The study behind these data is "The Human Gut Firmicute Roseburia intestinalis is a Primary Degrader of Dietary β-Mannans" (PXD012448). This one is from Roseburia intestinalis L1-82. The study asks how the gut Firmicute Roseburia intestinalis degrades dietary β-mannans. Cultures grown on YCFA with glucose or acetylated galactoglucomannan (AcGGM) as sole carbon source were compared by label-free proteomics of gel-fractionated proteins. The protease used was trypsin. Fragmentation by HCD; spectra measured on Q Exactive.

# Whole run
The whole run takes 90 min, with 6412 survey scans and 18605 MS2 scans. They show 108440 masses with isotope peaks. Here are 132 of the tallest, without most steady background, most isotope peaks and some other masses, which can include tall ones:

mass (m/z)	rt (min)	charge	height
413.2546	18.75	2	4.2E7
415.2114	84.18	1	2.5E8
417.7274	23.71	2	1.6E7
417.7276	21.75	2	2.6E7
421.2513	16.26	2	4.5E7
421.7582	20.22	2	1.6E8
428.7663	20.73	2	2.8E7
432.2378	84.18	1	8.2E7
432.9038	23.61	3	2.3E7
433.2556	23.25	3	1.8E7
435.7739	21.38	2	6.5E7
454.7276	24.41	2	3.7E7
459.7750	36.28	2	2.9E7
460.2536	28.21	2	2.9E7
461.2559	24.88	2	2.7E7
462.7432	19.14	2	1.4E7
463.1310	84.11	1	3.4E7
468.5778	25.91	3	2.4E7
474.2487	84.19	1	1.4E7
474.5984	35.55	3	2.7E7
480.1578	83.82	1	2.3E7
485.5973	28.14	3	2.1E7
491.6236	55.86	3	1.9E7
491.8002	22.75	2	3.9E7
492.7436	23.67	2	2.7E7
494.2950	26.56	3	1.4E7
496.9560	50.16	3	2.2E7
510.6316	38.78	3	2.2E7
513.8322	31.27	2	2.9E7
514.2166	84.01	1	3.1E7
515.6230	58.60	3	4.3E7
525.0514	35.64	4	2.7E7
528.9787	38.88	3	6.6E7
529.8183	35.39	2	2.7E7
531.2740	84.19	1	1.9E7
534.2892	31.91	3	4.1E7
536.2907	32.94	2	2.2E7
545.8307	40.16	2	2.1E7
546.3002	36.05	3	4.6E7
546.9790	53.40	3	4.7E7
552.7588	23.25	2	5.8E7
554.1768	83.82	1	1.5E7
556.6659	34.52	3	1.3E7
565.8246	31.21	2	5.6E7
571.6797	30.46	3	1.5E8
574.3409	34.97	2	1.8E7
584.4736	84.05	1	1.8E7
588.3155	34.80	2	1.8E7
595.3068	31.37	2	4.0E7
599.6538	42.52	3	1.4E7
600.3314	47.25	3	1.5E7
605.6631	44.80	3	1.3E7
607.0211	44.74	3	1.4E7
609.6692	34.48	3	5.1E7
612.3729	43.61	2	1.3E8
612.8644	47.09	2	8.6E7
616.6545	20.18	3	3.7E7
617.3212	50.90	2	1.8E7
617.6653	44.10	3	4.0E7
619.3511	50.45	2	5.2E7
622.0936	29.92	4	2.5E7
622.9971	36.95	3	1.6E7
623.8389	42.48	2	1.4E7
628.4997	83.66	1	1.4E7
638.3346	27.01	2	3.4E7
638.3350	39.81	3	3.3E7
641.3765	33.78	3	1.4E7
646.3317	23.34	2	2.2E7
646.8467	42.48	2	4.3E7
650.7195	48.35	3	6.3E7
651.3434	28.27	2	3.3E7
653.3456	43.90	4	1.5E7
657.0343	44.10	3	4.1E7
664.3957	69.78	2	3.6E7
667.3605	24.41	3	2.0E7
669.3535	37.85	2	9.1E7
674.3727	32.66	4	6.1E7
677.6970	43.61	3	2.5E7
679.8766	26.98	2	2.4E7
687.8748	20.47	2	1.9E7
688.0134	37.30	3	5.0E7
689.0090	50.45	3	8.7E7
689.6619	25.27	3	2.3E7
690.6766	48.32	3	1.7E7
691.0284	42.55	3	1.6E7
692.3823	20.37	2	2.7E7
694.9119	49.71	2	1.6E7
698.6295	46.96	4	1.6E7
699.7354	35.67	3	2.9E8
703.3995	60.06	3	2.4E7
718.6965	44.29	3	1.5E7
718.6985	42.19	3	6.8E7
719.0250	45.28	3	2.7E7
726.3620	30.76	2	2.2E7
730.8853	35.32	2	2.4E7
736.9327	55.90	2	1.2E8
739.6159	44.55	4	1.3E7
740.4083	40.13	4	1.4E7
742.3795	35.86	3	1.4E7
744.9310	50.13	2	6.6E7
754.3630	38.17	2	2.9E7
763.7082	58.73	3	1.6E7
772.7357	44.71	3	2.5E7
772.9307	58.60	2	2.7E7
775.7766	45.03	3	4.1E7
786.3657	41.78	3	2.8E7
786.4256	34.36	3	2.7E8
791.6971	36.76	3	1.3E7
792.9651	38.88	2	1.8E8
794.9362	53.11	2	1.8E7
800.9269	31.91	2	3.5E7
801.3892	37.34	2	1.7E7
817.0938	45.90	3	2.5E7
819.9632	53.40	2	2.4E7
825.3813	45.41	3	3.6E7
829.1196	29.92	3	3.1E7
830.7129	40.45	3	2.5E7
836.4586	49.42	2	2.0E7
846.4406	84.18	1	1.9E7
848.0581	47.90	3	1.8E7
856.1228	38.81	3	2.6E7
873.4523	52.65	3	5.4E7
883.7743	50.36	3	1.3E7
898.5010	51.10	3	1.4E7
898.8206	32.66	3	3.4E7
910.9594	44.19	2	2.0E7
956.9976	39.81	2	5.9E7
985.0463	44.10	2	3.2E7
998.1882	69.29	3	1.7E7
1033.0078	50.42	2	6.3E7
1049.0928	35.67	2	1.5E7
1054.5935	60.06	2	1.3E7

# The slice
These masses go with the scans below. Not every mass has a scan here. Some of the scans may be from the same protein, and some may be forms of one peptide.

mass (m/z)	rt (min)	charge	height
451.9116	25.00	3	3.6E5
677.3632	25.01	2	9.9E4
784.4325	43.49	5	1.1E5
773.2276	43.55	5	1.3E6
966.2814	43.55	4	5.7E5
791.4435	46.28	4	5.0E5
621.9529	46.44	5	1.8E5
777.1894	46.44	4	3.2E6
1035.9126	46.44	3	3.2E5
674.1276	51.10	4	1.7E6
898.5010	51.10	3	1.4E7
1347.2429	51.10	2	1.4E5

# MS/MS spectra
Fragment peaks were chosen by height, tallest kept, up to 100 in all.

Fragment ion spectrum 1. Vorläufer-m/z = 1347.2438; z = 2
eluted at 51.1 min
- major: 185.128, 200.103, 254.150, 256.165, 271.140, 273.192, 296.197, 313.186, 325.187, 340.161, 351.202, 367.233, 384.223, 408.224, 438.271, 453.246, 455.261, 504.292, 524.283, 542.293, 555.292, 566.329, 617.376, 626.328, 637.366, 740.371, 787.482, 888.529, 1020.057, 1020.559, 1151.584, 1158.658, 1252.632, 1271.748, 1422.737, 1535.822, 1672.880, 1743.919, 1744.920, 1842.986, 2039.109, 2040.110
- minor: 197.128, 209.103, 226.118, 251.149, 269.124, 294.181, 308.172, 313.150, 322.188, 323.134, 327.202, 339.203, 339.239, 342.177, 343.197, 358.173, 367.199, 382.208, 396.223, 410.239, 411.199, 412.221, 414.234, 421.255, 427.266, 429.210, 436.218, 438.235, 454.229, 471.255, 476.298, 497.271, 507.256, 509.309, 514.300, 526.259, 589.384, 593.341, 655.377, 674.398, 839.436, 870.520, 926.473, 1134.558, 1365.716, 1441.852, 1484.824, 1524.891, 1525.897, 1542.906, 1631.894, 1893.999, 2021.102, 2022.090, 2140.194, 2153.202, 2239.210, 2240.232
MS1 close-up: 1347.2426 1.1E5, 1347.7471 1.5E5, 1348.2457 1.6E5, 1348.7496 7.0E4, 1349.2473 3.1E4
Assigned peaks:
- 185.13: b2
- 197.13: int PV
- 200.10: int AQ
- 209.10: int AH
- 226.12: int PQ
- 251.15: int HL
- 256.17: b3
- 271.14: int AQA
- 294.18: y2
- 296.20: int PVV
- 308.17: int VAH
- 313.15: int PQS
- 313.19: int IAQ
- 322.19: int AHL
- 351.20: y3
- 358.17: int AQAS
- 367.20: b4-NH3
- 367.23: int PVVA
- 384.22: b4
- 408.22: y4
- 412.22: int PQSV
- 421.26: int VAHL
- 427.27: a5
- 429.21: int QSVN
- 438.24: b5-NH3
- 455.26: b5
- 504.29: int PVVAH
- 514.30: a6
- 524.28: b6-H2O
- 526.26: int PQSVN
- 542.29: b6
- 555.29: y5
- 617.38: int PVVAHL
- 626.33: y6
- 637.37: b7-H2O
- 655.38: b7
- 740.37: y7
- 839.44: y8
- 926.47: y9
- 1020.06: y20++
- 1020.56: y20++ M+1
- 1134.56: y11-NH3
- 1151.58: y11
- 1158.66: b12
- 1252.63: y12
- 1271.75: b13
- 1365.72: y13
- 1422.74: y14
- 1441.85: b15
- 1524.89: b16-H2O
- 1525.90: b16-H2O M+1
- 1535.82: y15
- 1542.91: b16
- 1672.88: y16
- 1743.92: y17
- 1744.92: y17 M+1
- 1842.99: y18
- 2021.10: y20-H2O
- 2022.09: y20-NH3
- 2039.11: y20
- 2040.11: y20 M+1
- 2239.21: y22
- 2240.23: y22 M+1
Potential peptides:
- AIAQASIPVVAHLGLTPQSVNAFGGFK (0.99)

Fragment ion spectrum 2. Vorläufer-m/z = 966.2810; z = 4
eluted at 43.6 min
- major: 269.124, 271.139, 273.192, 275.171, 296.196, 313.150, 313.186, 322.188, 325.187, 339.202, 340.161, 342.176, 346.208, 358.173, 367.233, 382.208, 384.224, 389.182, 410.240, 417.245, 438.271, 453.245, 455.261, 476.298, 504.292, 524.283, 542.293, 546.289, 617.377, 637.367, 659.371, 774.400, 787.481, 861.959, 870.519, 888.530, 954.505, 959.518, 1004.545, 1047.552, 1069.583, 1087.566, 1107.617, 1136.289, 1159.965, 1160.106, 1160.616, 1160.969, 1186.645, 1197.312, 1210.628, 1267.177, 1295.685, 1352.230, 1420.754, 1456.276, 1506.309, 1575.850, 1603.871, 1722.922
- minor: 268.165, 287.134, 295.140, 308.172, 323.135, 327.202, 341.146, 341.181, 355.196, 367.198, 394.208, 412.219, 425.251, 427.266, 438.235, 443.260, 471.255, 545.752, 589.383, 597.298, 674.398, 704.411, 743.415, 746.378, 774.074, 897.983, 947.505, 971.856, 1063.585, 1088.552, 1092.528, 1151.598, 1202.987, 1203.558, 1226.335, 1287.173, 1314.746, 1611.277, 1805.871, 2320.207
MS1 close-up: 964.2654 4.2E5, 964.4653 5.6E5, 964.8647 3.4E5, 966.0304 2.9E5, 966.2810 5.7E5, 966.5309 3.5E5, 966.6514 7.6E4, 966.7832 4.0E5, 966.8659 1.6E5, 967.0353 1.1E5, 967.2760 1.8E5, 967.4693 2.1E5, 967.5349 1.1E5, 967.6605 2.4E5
Assigned peaks:
- 269.12: int QAS-H2O
- 271.14: int AQA
- 275.17: y2
- 287.13: int QAS
- 295.14: int PQS-H2O
- 296.20: int PVV
- 308.17: int VAH
- 313.15: int PQS
- 313.19: int IAQ
- 322.19: int AHL
- 346.21: y3
- 358.17: int AQAS
- 367.20: b4-NH3
- 367.23: int PVVA
- 384.22: b4
- 412.22: int PQSV
- 417.25: y4
- 427.27: a5
- 438.24: b5-NH3
- 455.26: b5
- 471.26: y9-H2O++
- 504.29: int PVVAH
- 524.28: b6-H2O
- 542.29: b6
- 546.29: y5
- 597.30: int PQSVNA
- 617.38: int PVVAHL
- 637.37: b7-H2O
- 659.37: y6
- 774.40: y7
- 861.96: y16++
- 947.51: y27+++
- 954.51: y18++
- 959.52: y9
- 1047.55: y20++
- 1069.58: y31+++
- 1087.57: y10
- 1136.29: y33+++
- 1151.60: y22-NH3++
- 1159.97: y34+++
- 1160.11: y22++
- 1160.62: y22++ M+1
- 1186.65: y11
- 1210.63: y23++
- 1226.34: y36+++
- 1267.18: y24++
- 1287.17: y25-NH3++
- 1295.69: y25++
- 1314.75: y12
- 1352.23: y26++
- 1420.75: y27++
- 1456.28: y28++
- 1575.85: y15
- 1603.87: y31++
- 1722.92: y16
Potential peptides:
- AIAQASIPVVAHLGLTPQSVNAFGGFKVQGKDIEAAQK as its M+1 isotope (0.99)

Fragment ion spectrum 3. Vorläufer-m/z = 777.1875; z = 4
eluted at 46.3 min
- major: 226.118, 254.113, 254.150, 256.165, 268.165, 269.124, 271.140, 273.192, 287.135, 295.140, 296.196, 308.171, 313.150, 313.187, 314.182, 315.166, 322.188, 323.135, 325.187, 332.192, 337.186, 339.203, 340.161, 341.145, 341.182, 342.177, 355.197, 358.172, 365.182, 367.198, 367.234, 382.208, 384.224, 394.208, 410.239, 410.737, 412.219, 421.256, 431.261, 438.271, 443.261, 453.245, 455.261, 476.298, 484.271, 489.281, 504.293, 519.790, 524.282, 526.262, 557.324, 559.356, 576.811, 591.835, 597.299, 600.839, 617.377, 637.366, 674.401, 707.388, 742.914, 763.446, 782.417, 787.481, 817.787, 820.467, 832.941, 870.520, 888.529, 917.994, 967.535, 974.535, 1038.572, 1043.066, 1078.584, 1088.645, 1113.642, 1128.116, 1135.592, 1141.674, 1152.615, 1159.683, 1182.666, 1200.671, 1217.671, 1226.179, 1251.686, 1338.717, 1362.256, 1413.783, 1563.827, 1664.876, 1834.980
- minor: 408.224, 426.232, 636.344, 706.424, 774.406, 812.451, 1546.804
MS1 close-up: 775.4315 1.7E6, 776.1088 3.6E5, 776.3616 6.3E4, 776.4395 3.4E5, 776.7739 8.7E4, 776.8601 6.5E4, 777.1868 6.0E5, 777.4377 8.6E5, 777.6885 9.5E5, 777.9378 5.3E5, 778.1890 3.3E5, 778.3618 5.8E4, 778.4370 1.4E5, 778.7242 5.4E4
Compared with scan 1, this peptide measures about 412.25 Da heavier. The peaks in common include scan 1's b3, b4 and b5. Shifted by that mass: that scan's y2 to 706.42 (y6 here), y3 to 763.45 (y7 here), y4 to 820.47 (y8 here), y5 to 967.54 (y9 here), y6 to 1038.57 (y10 here).
Assigned peaks:
- 226.12: int PQ
- 256.17: b3
- 269.12: int QAS-H2O
- 271.14: int AQA
- 287.14: int QAS
- 295.14: int PQS-H2O
- 296.20: int PVV
- 308.17: int VAH
- 313.15: int PQS
- 313.19: int IAQ
- 314.18: y3-H2O
- 315.17: y3-NH3
- 322.19: int AHL
- 332.19: y3
- 358.17: int AQAS
- 367.20: b4-NH3
- 367.23: int PVVA
- 384.22: b4
- 410.74: y8++
- 412.22: int PQSV
- 421.26: int VAHL
- 431.26: y4
- 455.26: b5
- 484.27: y9++
- 504.29: int PVVAH
- 519.79: y10++
- 524.28: b6-H2O
- 526.26: int PQSVN
- 559.36: y5
- 576.81: y11++
- 597.30: int PQSVNA
- 617.38: int PVVAHL
- 637.37: b7-H2O
- 706.42: y6
- 763.45: y7
- 782.42: y15++
- 817.79: y24+++
- 820.47: y8
- 832.94: y16++
- 917.99: y18++
- 967.54: y9
- 974.54: y19++
- 1038.57: y10
- 1043.07: y20++
- 1078.58: y21++
- 1128.12: y22++
- 1135.59: y11-NH3
- 1152.62: y11
- 1217.67: y24-NH3++
- 1226.18: y24++
- 1251.69: y12
- 1338.72: y13
- 1546.80: y15-NH3
- 1563.83: y15
- 1664.88: y16
- 1834.98: y18
Potential peptides:
- AIAQASIPVVAHLGLTPQSVNAFGGFKVQGK (0.99)

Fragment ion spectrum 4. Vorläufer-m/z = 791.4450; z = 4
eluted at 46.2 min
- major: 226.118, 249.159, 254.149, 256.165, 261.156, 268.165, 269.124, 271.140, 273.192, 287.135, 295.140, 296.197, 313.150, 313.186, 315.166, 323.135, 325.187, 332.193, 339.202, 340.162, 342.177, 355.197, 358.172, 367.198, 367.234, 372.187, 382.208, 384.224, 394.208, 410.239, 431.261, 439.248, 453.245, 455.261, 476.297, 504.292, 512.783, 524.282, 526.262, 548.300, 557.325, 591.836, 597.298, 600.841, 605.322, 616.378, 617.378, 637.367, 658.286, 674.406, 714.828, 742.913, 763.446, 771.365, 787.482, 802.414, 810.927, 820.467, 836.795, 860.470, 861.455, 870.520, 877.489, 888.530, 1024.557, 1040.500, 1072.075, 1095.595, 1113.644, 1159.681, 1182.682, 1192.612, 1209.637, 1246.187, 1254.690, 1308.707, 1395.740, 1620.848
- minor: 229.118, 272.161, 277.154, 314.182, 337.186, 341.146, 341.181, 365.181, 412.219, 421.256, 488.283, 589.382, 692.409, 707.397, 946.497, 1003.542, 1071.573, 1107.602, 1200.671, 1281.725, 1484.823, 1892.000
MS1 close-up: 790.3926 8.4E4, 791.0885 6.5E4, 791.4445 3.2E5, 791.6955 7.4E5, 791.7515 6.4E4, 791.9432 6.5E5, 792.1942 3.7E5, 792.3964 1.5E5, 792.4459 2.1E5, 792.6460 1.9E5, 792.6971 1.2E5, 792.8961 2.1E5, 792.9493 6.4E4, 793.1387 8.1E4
Compared with scan 3, this peptide measures about 57.03 Da heavier. The peaks in common include scan 3's b3, b4, b5, y3 and y4. Moved by the same mass, divided by the ion's charge: that scan's y5 to 616.38, y6 to 763.45, y7 to 820.47, y8 to 877.49, y8++ to 439.25.
Assigned peaks:
- 226.12: int PQ
- 254.15: int ASI-H2O
- 256.17: b3
- 269.12: int QAS-H2O
- 271.14: int AQA
- 272.16: int ASI
- 287.14: int QAS
- 295.14: int PQS-H2O
- 296.20: int PVV
- 313.15: int PQS
- 313.19: int IAQ
- 314.18: y3-H2O
- 315.17: y3-NH3
- 332.19: y3
- 358.17: int AQAS
- 367.20: b4-NH3
- 367.23: int PVVA
- 372.19: int SVNA
- 384.22: b4
- 412.22: int PQSV
- 421.26: int VAHL
- 431.26: y4
- 439.25: y8++
- 455.26: b5
- 504.29: int PVVAH
- 512.78: y9++
- 524.28: b6-H2O
- 526.26: int PQSVN
- 548.30: y10++
- 597.30: int PQSVNA
- 605.32: y11++
- 616.38: y5
- 617.38: int PVVAHL
- 637.37: b7-H2O
- 763.45: y6
- 802.41: y15-NH3++
- 810.93: y15++
- 820.47: y7
- 836.80: y24+++
- 860.47: y8-NH3
- 861.46: y16++
- 877.49: y8
- 946.50: y18++
- 1024.56: y9
- 1071.57: y20++
- 1072.08: y20++ M+1
- 1095.60: y10
- 1192.61: y11-NH3
- 1209.64: y11
- 1246.19: y24-NH3++
- 1254.69: y24++
- 1308.71: y12
- 1395.74: y13
- 1620.85: y15
- 1892.00: y18
Potential peptides:
- AIAQASIPVVAHLGLTPQSVNAFGGFK[Carbamidomethyl]VQGK (0.75)

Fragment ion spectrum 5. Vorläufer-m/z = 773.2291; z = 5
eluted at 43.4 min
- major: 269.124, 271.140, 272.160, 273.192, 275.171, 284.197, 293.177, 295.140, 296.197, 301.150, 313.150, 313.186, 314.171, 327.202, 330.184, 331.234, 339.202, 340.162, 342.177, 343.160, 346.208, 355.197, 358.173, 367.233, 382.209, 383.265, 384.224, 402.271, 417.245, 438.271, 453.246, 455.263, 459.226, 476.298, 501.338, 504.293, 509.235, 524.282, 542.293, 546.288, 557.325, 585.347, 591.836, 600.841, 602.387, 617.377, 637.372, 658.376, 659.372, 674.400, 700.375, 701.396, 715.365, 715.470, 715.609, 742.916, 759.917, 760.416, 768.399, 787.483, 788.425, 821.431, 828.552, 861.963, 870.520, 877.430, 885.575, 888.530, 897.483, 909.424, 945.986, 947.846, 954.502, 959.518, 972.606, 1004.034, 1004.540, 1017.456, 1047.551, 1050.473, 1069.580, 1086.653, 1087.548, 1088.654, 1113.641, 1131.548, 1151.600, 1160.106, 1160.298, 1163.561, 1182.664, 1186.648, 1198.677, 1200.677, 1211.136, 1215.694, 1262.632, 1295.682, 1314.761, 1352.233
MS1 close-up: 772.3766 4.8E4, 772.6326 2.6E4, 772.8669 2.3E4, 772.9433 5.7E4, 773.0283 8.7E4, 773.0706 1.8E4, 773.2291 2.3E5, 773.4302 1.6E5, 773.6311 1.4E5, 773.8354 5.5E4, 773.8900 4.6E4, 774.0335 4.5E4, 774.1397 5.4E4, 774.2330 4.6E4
Assigned peaks:
- 271.14: int AQA
- 272.16: int ASI
- 275.17: y2
- 284.20: int LGL
- 295.14: int PQS-H2O
- 296.20: int PVV
- 301.15: int SVN
- 313.15: int PQS
- 313.19: int IAQ
- 314.17: int IEA
- 346.21: y3
- 358.17: int AQAS
- 367.23: int PVVA
- 384.22: b4
- 417.25: y4
- 455.26: b5
- 504.29: int PVVAH
- 524.28: b6-H2O
- 542.29: b6
- 546.29: y5
- 617.38: int PVVAHL
- 637.37: b7-H2O
- 659.37: y6
- 759.92: y14++
- 760.42: y14++ M+1
- 788.43: y15++
- 861.96: y16++
- 897.48: y17++
- 945.99: y18-NH3++
- 954.50: y18++
- 959.52: y9
- 1004.03: y19++
- 1004.54: y19++ M+1
- 1047.55: y20++
- 1069.58: y31+++
- 1151.60: y22-NH3++
- 1160.11: y22++
- 1186.65: y11
- 1295.68: y25++
- 1352.23: y26++
Potential peptides:
- AIAQASIPVVAHLGLTPQSVNAFGGFKVQGKDIEAAQK as its M+1 isotope (0.99)

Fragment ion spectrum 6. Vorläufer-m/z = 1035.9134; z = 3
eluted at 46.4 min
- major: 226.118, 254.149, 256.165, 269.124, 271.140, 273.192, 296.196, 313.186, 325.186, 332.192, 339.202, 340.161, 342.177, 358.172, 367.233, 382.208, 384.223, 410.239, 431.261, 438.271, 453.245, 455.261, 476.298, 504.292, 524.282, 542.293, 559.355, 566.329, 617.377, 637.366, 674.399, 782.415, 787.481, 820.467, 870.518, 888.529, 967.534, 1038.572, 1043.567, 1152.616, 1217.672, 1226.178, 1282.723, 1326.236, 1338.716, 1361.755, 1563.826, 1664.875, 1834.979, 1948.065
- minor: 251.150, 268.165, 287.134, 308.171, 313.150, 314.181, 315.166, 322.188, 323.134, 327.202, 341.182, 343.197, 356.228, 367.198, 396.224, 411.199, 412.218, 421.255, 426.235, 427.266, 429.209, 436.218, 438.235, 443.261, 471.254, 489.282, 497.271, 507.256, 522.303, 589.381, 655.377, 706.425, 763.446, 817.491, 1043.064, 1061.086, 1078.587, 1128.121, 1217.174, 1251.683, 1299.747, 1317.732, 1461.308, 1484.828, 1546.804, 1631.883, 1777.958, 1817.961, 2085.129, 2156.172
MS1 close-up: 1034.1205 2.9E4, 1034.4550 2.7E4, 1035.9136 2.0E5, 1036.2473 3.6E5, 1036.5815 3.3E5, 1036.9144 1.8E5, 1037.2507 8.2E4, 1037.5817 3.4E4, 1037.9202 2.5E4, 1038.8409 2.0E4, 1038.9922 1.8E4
Same neutral mass as scan 3, in a different charge state and at about the same time. Shared peaks include scan 3's y15, y15++, y16, y18, y20++, y21++, y22++ and y24++.
Assigned peaks:
- 226.12: int PQ
- 251.15: int HL
- 256.17: b3
- 269.12: int QAS-H2O
- 271.14: int AQA
- 287.13: int QAS
- 296.20: int PVV
- 308.17: int VAH
- 313.15: int PQS
- 313.19: int IAQ
- 314.18: y3-H2O
- 315.17: y3-NH3
- 322.19: int AHL
- 332.19: y3
- 356.23: a4
- 358.17: int AQAS
- 367.20: b4-NH3
- 367.23: int PVVA
- 384.22: b4
- 412.22: int PQSV
- 421.26: int VAHL
- 427.27: a5
- 429.21: int QSVN
- 431.26: y4
- 438.24: b5-NH3
- 455.26: b5
- 504.29: int PVVAH
- 524.28: b6-H2O
- 542.29: b6
- 559.36: y5
- 617.38: int PVVAHL
- 637.37: b7-H2O
- 655.38: b7
- 706.43: y6
- 763.45: y7
- 782.42: y15++
- 820.47: y8
- 967.53: y9
- 1038.57: y10
- 1043.06: y20++
- 1043.57: y20++ M+1
- 1061.09: b22-H2O++
- 1078.59: y21++
- 1128.12: y22++
- 1152.62: y11
- 1217.17: y24-H2O++
- 1217.67: y24-NH3++
- 1226.18: y24++
- 1251.68: y12
- 1282.72: y25++
- 1317.73: y26-NH3++
- 1326.24: y26++
- 1338.72: y13
- 1361.76: y27++
- 1461.31: y29++
- 1546.80: y15-NH3
- 1563.83: y15
- 1664.88: y16
- 1777.96: y17
- 1817.96: y18-NH3
- 1834.98: y18
- 1948.07: y19
- 2085.13: y20
- 2156.17: y21
Potential peptides:
- AIAQASIPVVAHLGLTPQSVNAFGGFKVQGK (0.99)

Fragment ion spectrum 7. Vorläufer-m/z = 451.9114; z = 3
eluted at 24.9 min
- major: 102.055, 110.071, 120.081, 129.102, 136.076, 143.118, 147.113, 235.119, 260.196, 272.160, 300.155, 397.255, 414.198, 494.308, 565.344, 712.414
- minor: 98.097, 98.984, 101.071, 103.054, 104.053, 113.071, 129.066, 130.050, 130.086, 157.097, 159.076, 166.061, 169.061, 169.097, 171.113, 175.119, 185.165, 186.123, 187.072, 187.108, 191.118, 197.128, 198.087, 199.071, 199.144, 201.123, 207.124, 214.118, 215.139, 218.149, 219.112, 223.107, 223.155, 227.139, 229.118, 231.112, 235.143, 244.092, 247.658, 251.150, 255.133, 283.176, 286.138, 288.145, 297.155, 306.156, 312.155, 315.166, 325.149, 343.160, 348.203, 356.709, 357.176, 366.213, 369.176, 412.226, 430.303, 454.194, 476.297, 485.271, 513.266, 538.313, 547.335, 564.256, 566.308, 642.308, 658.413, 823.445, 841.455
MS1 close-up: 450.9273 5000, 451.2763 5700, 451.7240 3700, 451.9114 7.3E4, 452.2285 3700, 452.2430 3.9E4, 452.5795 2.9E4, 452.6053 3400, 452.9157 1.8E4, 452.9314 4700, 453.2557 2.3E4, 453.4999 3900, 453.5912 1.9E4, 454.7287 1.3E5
Assigned peaks:
- 102.06: immonium E
- 110.07: immonium H
- 120.08: immonium F
- 129.10: y1-H2O
- 130.09: y1-NH3
- 143.12: a1
- 147.11: y1
- 157.10: int GV
- 159.08: int EG-CO
- 169.06: int EG-H2O
- 169.10: int AP
- 171.11: b1
- 187.07: int EG
- 191.12: int FA-CO
- 201.12: int VE-CO
- 207.12: int PH-CO
- 214.12: int GGV
- 219.11: int FA
- 223.16: int HI-CO
- 229.12: int VE
- 235.12: int PH
- 244.09: int EGG
- 247.66: y4++
- 251.15: int HI
- 260.20: y2
- 272.16: a2
- 283.18: y5++
- 286.14: int GVE
- 300.16: b2
- 306.16: int APH
- 343.16: int EGGV
- 348.20: int PHI
- 356.71: y6++
- 357.18: b3
- 397.26: y3
- 412.23: y7-H2O++
- 414.20: b4
- 476.30: y4-H2O
- 485.27: a5
- 494.31: y4
- 513.27: b5
- 565.34: y5
- 642.31: b6
- 712.41: y6
- 823.45: y7-H2O
- 841.46: y7
Potential peptides:
- [Carbamidomethyl]-LEGGVEFAPHIK (0.90)

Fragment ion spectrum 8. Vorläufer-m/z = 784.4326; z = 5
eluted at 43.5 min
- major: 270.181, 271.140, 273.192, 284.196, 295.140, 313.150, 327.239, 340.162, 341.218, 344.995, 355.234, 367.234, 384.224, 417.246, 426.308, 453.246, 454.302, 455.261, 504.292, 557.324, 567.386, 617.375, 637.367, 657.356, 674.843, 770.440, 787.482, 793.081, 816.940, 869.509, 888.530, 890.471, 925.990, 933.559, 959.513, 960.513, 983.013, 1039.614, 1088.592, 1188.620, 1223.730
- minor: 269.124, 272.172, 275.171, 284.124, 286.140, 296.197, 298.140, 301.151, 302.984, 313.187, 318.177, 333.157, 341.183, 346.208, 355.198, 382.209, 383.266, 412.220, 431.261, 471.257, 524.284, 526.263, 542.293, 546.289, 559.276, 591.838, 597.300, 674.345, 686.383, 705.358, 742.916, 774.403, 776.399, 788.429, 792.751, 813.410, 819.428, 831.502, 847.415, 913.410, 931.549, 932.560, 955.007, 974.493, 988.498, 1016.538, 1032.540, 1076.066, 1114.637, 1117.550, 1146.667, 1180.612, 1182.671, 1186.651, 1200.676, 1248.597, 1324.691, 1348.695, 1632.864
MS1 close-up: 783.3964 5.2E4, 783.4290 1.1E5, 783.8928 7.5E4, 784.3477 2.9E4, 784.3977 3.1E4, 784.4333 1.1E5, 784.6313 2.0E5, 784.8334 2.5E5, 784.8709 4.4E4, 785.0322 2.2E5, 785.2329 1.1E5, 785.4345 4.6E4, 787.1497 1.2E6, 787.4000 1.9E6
Assigned peaks:
- 270.18: int VVA
- 271.14: int AQA
- 275.17: y2
- 284.20: int LGL
- 295.14: int PQS-H2O
- 296.20: int PVV
- 301.15: int SVN
- 313.15: int PQS
- 313.19: int IAQ
- 333.16: int NAF
- 346.21: y3
- 367.23: int PVVA
- 382.21: y10+++
- 384.22: b4
- 412.22: int PQSV
- 417.25: y4
- 455.26: b5
- 471.26: y8-H2O++
- 504.29: int PVVAH
- 524.28: b6-H2O
- 526.26: int PQSVN
- 542.29: b6
- 546.29: y5
- 597.30: int PQSVNA
- 617.38: int PVVAHL
- 637.37: b7-H2O
- 686.38: y12++
- 774.40: y7
- 788.43: y14++
- 792.75: y22+++
- 793.08: y22+++ M+1
- 816.94: y15++
- 890.47: y16++
- 925.99: y17++
- 932.56: b10-H2O
- 959.51: y8
- 960.51: y8 M+1
- 974.49: y18-NH3++
- 983.01: y18++
- 1016.54: y9
- 1032.54: y19++
- 1076.07: y20++
- 1088.59: y31+++
- 1188.62: y22++
- 1632.86: y15
Potential peptides:
- AIAQASIPVVAHLGLTPQSVNAFGGFKVQGK[Carbamidomethyl]DIEAAQK (0.35)
- AIAQASIPVVAHLGLTPQSVNAFGGFK[Carbamidomethyl]VQGKDIEAAQK (0.35)
The peaks do not settle the modification site.

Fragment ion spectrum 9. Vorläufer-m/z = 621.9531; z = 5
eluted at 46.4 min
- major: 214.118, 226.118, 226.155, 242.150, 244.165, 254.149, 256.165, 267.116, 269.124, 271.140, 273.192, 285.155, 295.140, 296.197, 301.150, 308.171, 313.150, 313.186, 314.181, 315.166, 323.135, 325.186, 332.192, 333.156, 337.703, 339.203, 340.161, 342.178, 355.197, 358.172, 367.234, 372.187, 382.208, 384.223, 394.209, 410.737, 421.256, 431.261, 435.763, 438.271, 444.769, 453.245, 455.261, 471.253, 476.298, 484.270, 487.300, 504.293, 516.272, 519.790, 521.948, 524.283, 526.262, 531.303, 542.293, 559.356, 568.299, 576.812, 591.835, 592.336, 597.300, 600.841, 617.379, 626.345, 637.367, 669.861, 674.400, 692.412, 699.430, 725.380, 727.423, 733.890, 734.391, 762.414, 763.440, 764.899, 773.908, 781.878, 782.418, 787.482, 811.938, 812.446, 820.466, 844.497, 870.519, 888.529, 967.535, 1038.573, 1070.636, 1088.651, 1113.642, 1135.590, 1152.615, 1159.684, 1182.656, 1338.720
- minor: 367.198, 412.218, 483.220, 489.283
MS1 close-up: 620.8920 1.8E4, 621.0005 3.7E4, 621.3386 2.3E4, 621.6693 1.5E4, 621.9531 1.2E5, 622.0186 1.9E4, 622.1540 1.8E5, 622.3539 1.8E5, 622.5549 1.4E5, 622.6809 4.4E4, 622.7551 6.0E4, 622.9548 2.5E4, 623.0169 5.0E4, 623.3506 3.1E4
The same neutral mass as scan 3, in a different charge state and at about the same time. Recurring here: that scan's y9, y9++, y10, y10++, y11, y11++, y13 and y15++.
Assigned peaks:
- 214.12: int VN
- 226.12: int PQ
- 256.17: b3
- 271.14: int AQA
- 285.16: int VNA
- 295.14: int PQS-H2O
- 296.20: int PVV
- 301.15: int SVN
- 308.17: int VAH
- 313.15: int PQS
- 313.19: int IAQ
- 314.18: y3-H2O
- 315.17: y3-NH3
- 332.19: y3
- 333.16: int NAF
- 358.17: int AQAS
- 367.20: b4-NH3
- 367.23: int PVVA
- 372.19: int SVNA
- 384.22: b4
- 410.74: y8++
- 412.22: int PQSV
- 421.26: int VAHL
- 431.26: y4
- 455.26: b5
- 484.27: y9++
- 504.29: int PVVAH
- 519.79: y10++
- 521.95: y15+++
- 524.28: b6-H2O
- 526.26: int PQSVN
- 542.29: b6
- 559.36: y5
- 568.30: y11-NH3++
- 576.81: y11++
- 597.30: int PQSVNA
- 617.38: int PVVAHL
- 626.35: y12++
- 637.37: b7-H2O
- 669.86: y13++
- 725.38: y14-NH3++
- 733.89: y14++
- 734.39: y14++ M+1
- 763.44: y7
- 773.91: y15-NH3++
- 782.42: y15++
- 820.47: y8
- 967.54: y9
- 1038.57: y10
- 1135.59: y11-NH3
- 1152.62: y11
- 1338.72: y13
Potential peptides:
- AIAQASIPVVAHLGLTPQSVNAFGGFKVQGK (0.99)

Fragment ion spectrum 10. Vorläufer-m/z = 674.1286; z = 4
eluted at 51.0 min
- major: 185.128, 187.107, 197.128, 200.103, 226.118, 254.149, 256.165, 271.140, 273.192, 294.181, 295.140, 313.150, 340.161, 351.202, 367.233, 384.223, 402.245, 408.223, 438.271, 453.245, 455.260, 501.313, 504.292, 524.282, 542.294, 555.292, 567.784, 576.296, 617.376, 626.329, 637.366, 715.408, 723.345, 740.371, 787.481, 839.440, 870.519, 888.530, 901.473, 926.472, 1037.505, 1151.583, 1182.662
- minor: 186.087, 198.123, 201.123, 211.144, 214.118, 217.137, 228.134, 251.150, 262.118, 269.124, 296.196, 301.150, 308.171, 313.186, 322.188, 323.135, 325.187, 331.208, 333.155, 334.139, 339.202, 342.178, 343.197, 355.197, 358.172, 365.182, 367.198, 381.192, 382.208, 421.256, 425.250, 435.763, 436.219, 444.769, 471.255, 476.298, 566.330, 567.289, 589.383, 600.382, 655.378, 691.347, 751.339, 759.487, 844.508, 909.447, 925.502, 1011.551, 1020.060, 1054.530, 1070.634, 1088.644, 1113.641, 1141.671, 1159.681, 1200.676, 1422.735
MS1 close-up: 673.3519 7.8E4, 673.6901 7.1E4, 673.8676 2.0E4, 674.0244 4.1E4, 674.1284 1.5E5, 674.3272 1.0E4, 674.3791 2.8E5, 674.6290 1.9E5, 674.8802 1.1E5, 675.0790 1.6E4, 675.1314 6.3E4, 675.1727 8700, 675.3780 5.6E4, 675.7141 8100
Same neutral mass as scan 1, in a different charge state and at about the same time. Shared peaks include that scan's y5, y6, y7, y8, y9, y11, y14 and y20++.
Assigned peaks:
- 185.13: b2
- 186.09: int NA
- 187.11: int SV
- 197.13: int PV
- 198.12: int PQ-CO
- 200.10: int AQ
- 201.12: int SI
- 211.14: int IP
- 214.12: int VN
- 226.12: int PQ
- 251.15: int HL
- 256.17: b3
- 262.12: int FGG
- 271.14: int AQA
- 294.18: y2
- 295.14: int PQS-H2O
- 296.20: int PVV
- 301.15: int SVN
- 308.17: int VAH
- 313.15: int PQS
- 313.19: int IAQ
- 322.19: int AHL
- 333.16: int NAF
- 351.20: y3
- 358.17: int AQAS
- 367.20: b4-NH3
- 367.23: int PVVA
- 384.22: b4
- 408.22: y4
- 421.26: int VAHL
- 455.26: b5
- 504.29: int PVVAH
- 524.28: b6-H2O
- 542.29: b6
- 555.29: y5
- 567.29: y11-H2O++
- 567.78: y11-NH3++
- 576.30: y11++
- 617.38: int PVVAHL
- 626.33: y6
- 637.37: b7-H2O
- 655.38: b7
- 723.35: y7-NH3
- 740.37: y7
- 839.44: y8
- 909.45: y9-NH3
- 926.47: y9
- 1011.55: y20-NH3++
- 1020.06: y20++
- 1037.51: y10-NH3
- 1054.53: y10
- 1151.58: y11
- 1422.74: y14
Potential peptides:
- AIAQASIPVVAHLGLTPQSVNAFGGFK (0.99)
Probably co-isolated: LMGEFLINAQGEDVVAGVR (3+), giving y3 331.21, y4 402.25, y5 501.31, y6 600.38, b6 691.35, y7 715.41, y9 901.47

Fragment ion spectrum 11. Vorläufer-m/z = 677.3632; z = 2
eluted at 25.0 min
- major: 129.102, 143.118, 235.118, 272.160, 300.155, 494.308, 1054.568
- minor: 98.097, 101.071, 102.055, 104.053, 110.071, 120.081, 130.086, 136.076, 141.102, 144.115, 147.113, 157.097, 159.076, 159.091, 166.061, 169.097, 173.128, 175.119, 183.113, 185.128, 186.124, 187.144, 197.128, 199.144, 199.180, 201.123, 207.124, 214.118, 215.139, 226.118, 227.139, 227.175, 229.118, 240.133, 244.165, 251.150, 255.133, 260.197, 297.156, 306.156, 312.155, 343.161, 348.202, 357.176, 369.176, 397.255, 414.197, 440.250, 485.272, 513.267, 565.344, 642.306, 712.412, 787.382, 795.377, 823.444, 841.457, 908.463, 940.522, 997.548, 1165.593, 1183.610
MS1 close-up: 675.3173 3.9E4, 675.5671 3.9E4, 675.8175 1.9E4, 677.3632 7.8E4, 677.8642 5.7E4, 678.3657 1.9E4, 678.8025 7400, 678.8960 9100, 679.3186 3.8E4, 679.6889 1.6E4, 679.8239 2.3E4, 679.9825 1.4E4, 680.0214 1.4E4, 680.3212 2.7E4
The same neutral mass as scan 7, in a different charge state and at about the same time. The peaks in common include scan 7's b6, y1, y2, y3, y4, y5, y6 and y7.
Assigned peaks:
- 102.06: immonium E
- 110.07: immonium H
- 120.08: immonium F
- 129.10: y1-H2O
- 130.09: y1-NH3
- 141.10: int AP-CO
- 143.12: a1
- 147.11: y1
- 157.10: int GV
- 169.10: int AP
- 201.12: int VE-CO
- 207.12: int PH-CO
- 214.12: int GGV
- 229.12: int VE
- 235.12: int PH
- 251.15: int HI
- 260.20: y2
- 272.16: a2
- 300.16: b2
- 306.16: int APH
- 343.16: int EGGV
- 348.20: int PHI
- 357.18: b3
- 397.26: y3
- 414.20: b4
- 485.27: a5
- 494.31: y4
- 513.27: b5
- 565.34: y5
- 642.31: b6
- 712.41: y6
- 823.44: y7-H2O
- 841.46: y7
- 940.52: y8
- 997.55: y9
- 1054.57: y10
- 1165.59: y11-H2O
- 1183.61: y11
Potential peptides:
- [Carbamidomethyl]-LEGGVEFAPHIK (0.90)

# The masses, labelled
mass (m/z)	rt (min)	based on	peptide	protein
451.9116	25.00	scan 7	[Carbamidomethyl]-LEGGVEFAPHIK	panB
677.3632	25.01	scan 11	[Carbamidomethyl]-LEGGVEFAPHIK	panB
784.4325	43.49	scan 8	AIAQASIPVVAHLGLTPQSVNAFGGFKVQGK[Carbamidomethyl]DIEAAQK (only a guess)	panB, if the peptide is right
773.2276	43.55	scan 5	AIAQASIPVVAHLGLTPQSVNAFGGFKVQGKDIEAAQK as its M+1 isotope	panB
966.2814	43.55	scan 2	AIAQASIPVVAHLGLTPQSVNAFGGFKVQGKDIEAAQK as its M+1 isotope	panB
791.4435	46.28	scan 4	AIAQASIPVVAHLGLTPQSVNAFGGFK[Carbamidomethyl]VQGK (uncertain)	panB, if the peptide is right
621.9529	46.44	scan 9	AIAQASIPVVAHLGLTPQSVNAFGGFKVQGK	panB
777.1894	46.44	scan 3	AIAQASIPVVAHLGLTPQSVNAFGGFKVQGK	panB
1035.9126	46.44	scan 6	AIAQASIPVVAHLGLTPQSVNAFGGFKVQGK	panB
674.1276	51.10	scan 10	AIAQASIPVVAHLGLTPQSVNAFGGFK	panB
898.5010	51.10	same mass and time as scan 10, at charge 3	AIAQASIPVVAHLGLTPQSVNAFGGFK	panB
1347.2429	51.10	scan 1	AIAQASIPVVAHLGLTPQSVNAFGGFK	panB

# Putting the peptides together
- Scans 1, 2, 3, 5, 6, 7, 9, 10 and 11: 4 peptides of 3-methyl-2-oxobutanoate hydroxymethyltransferase (panB, C7GCJ1). These scans cover residues 116-165 of its 277 residues. Scans 4 and 8 may belong here too.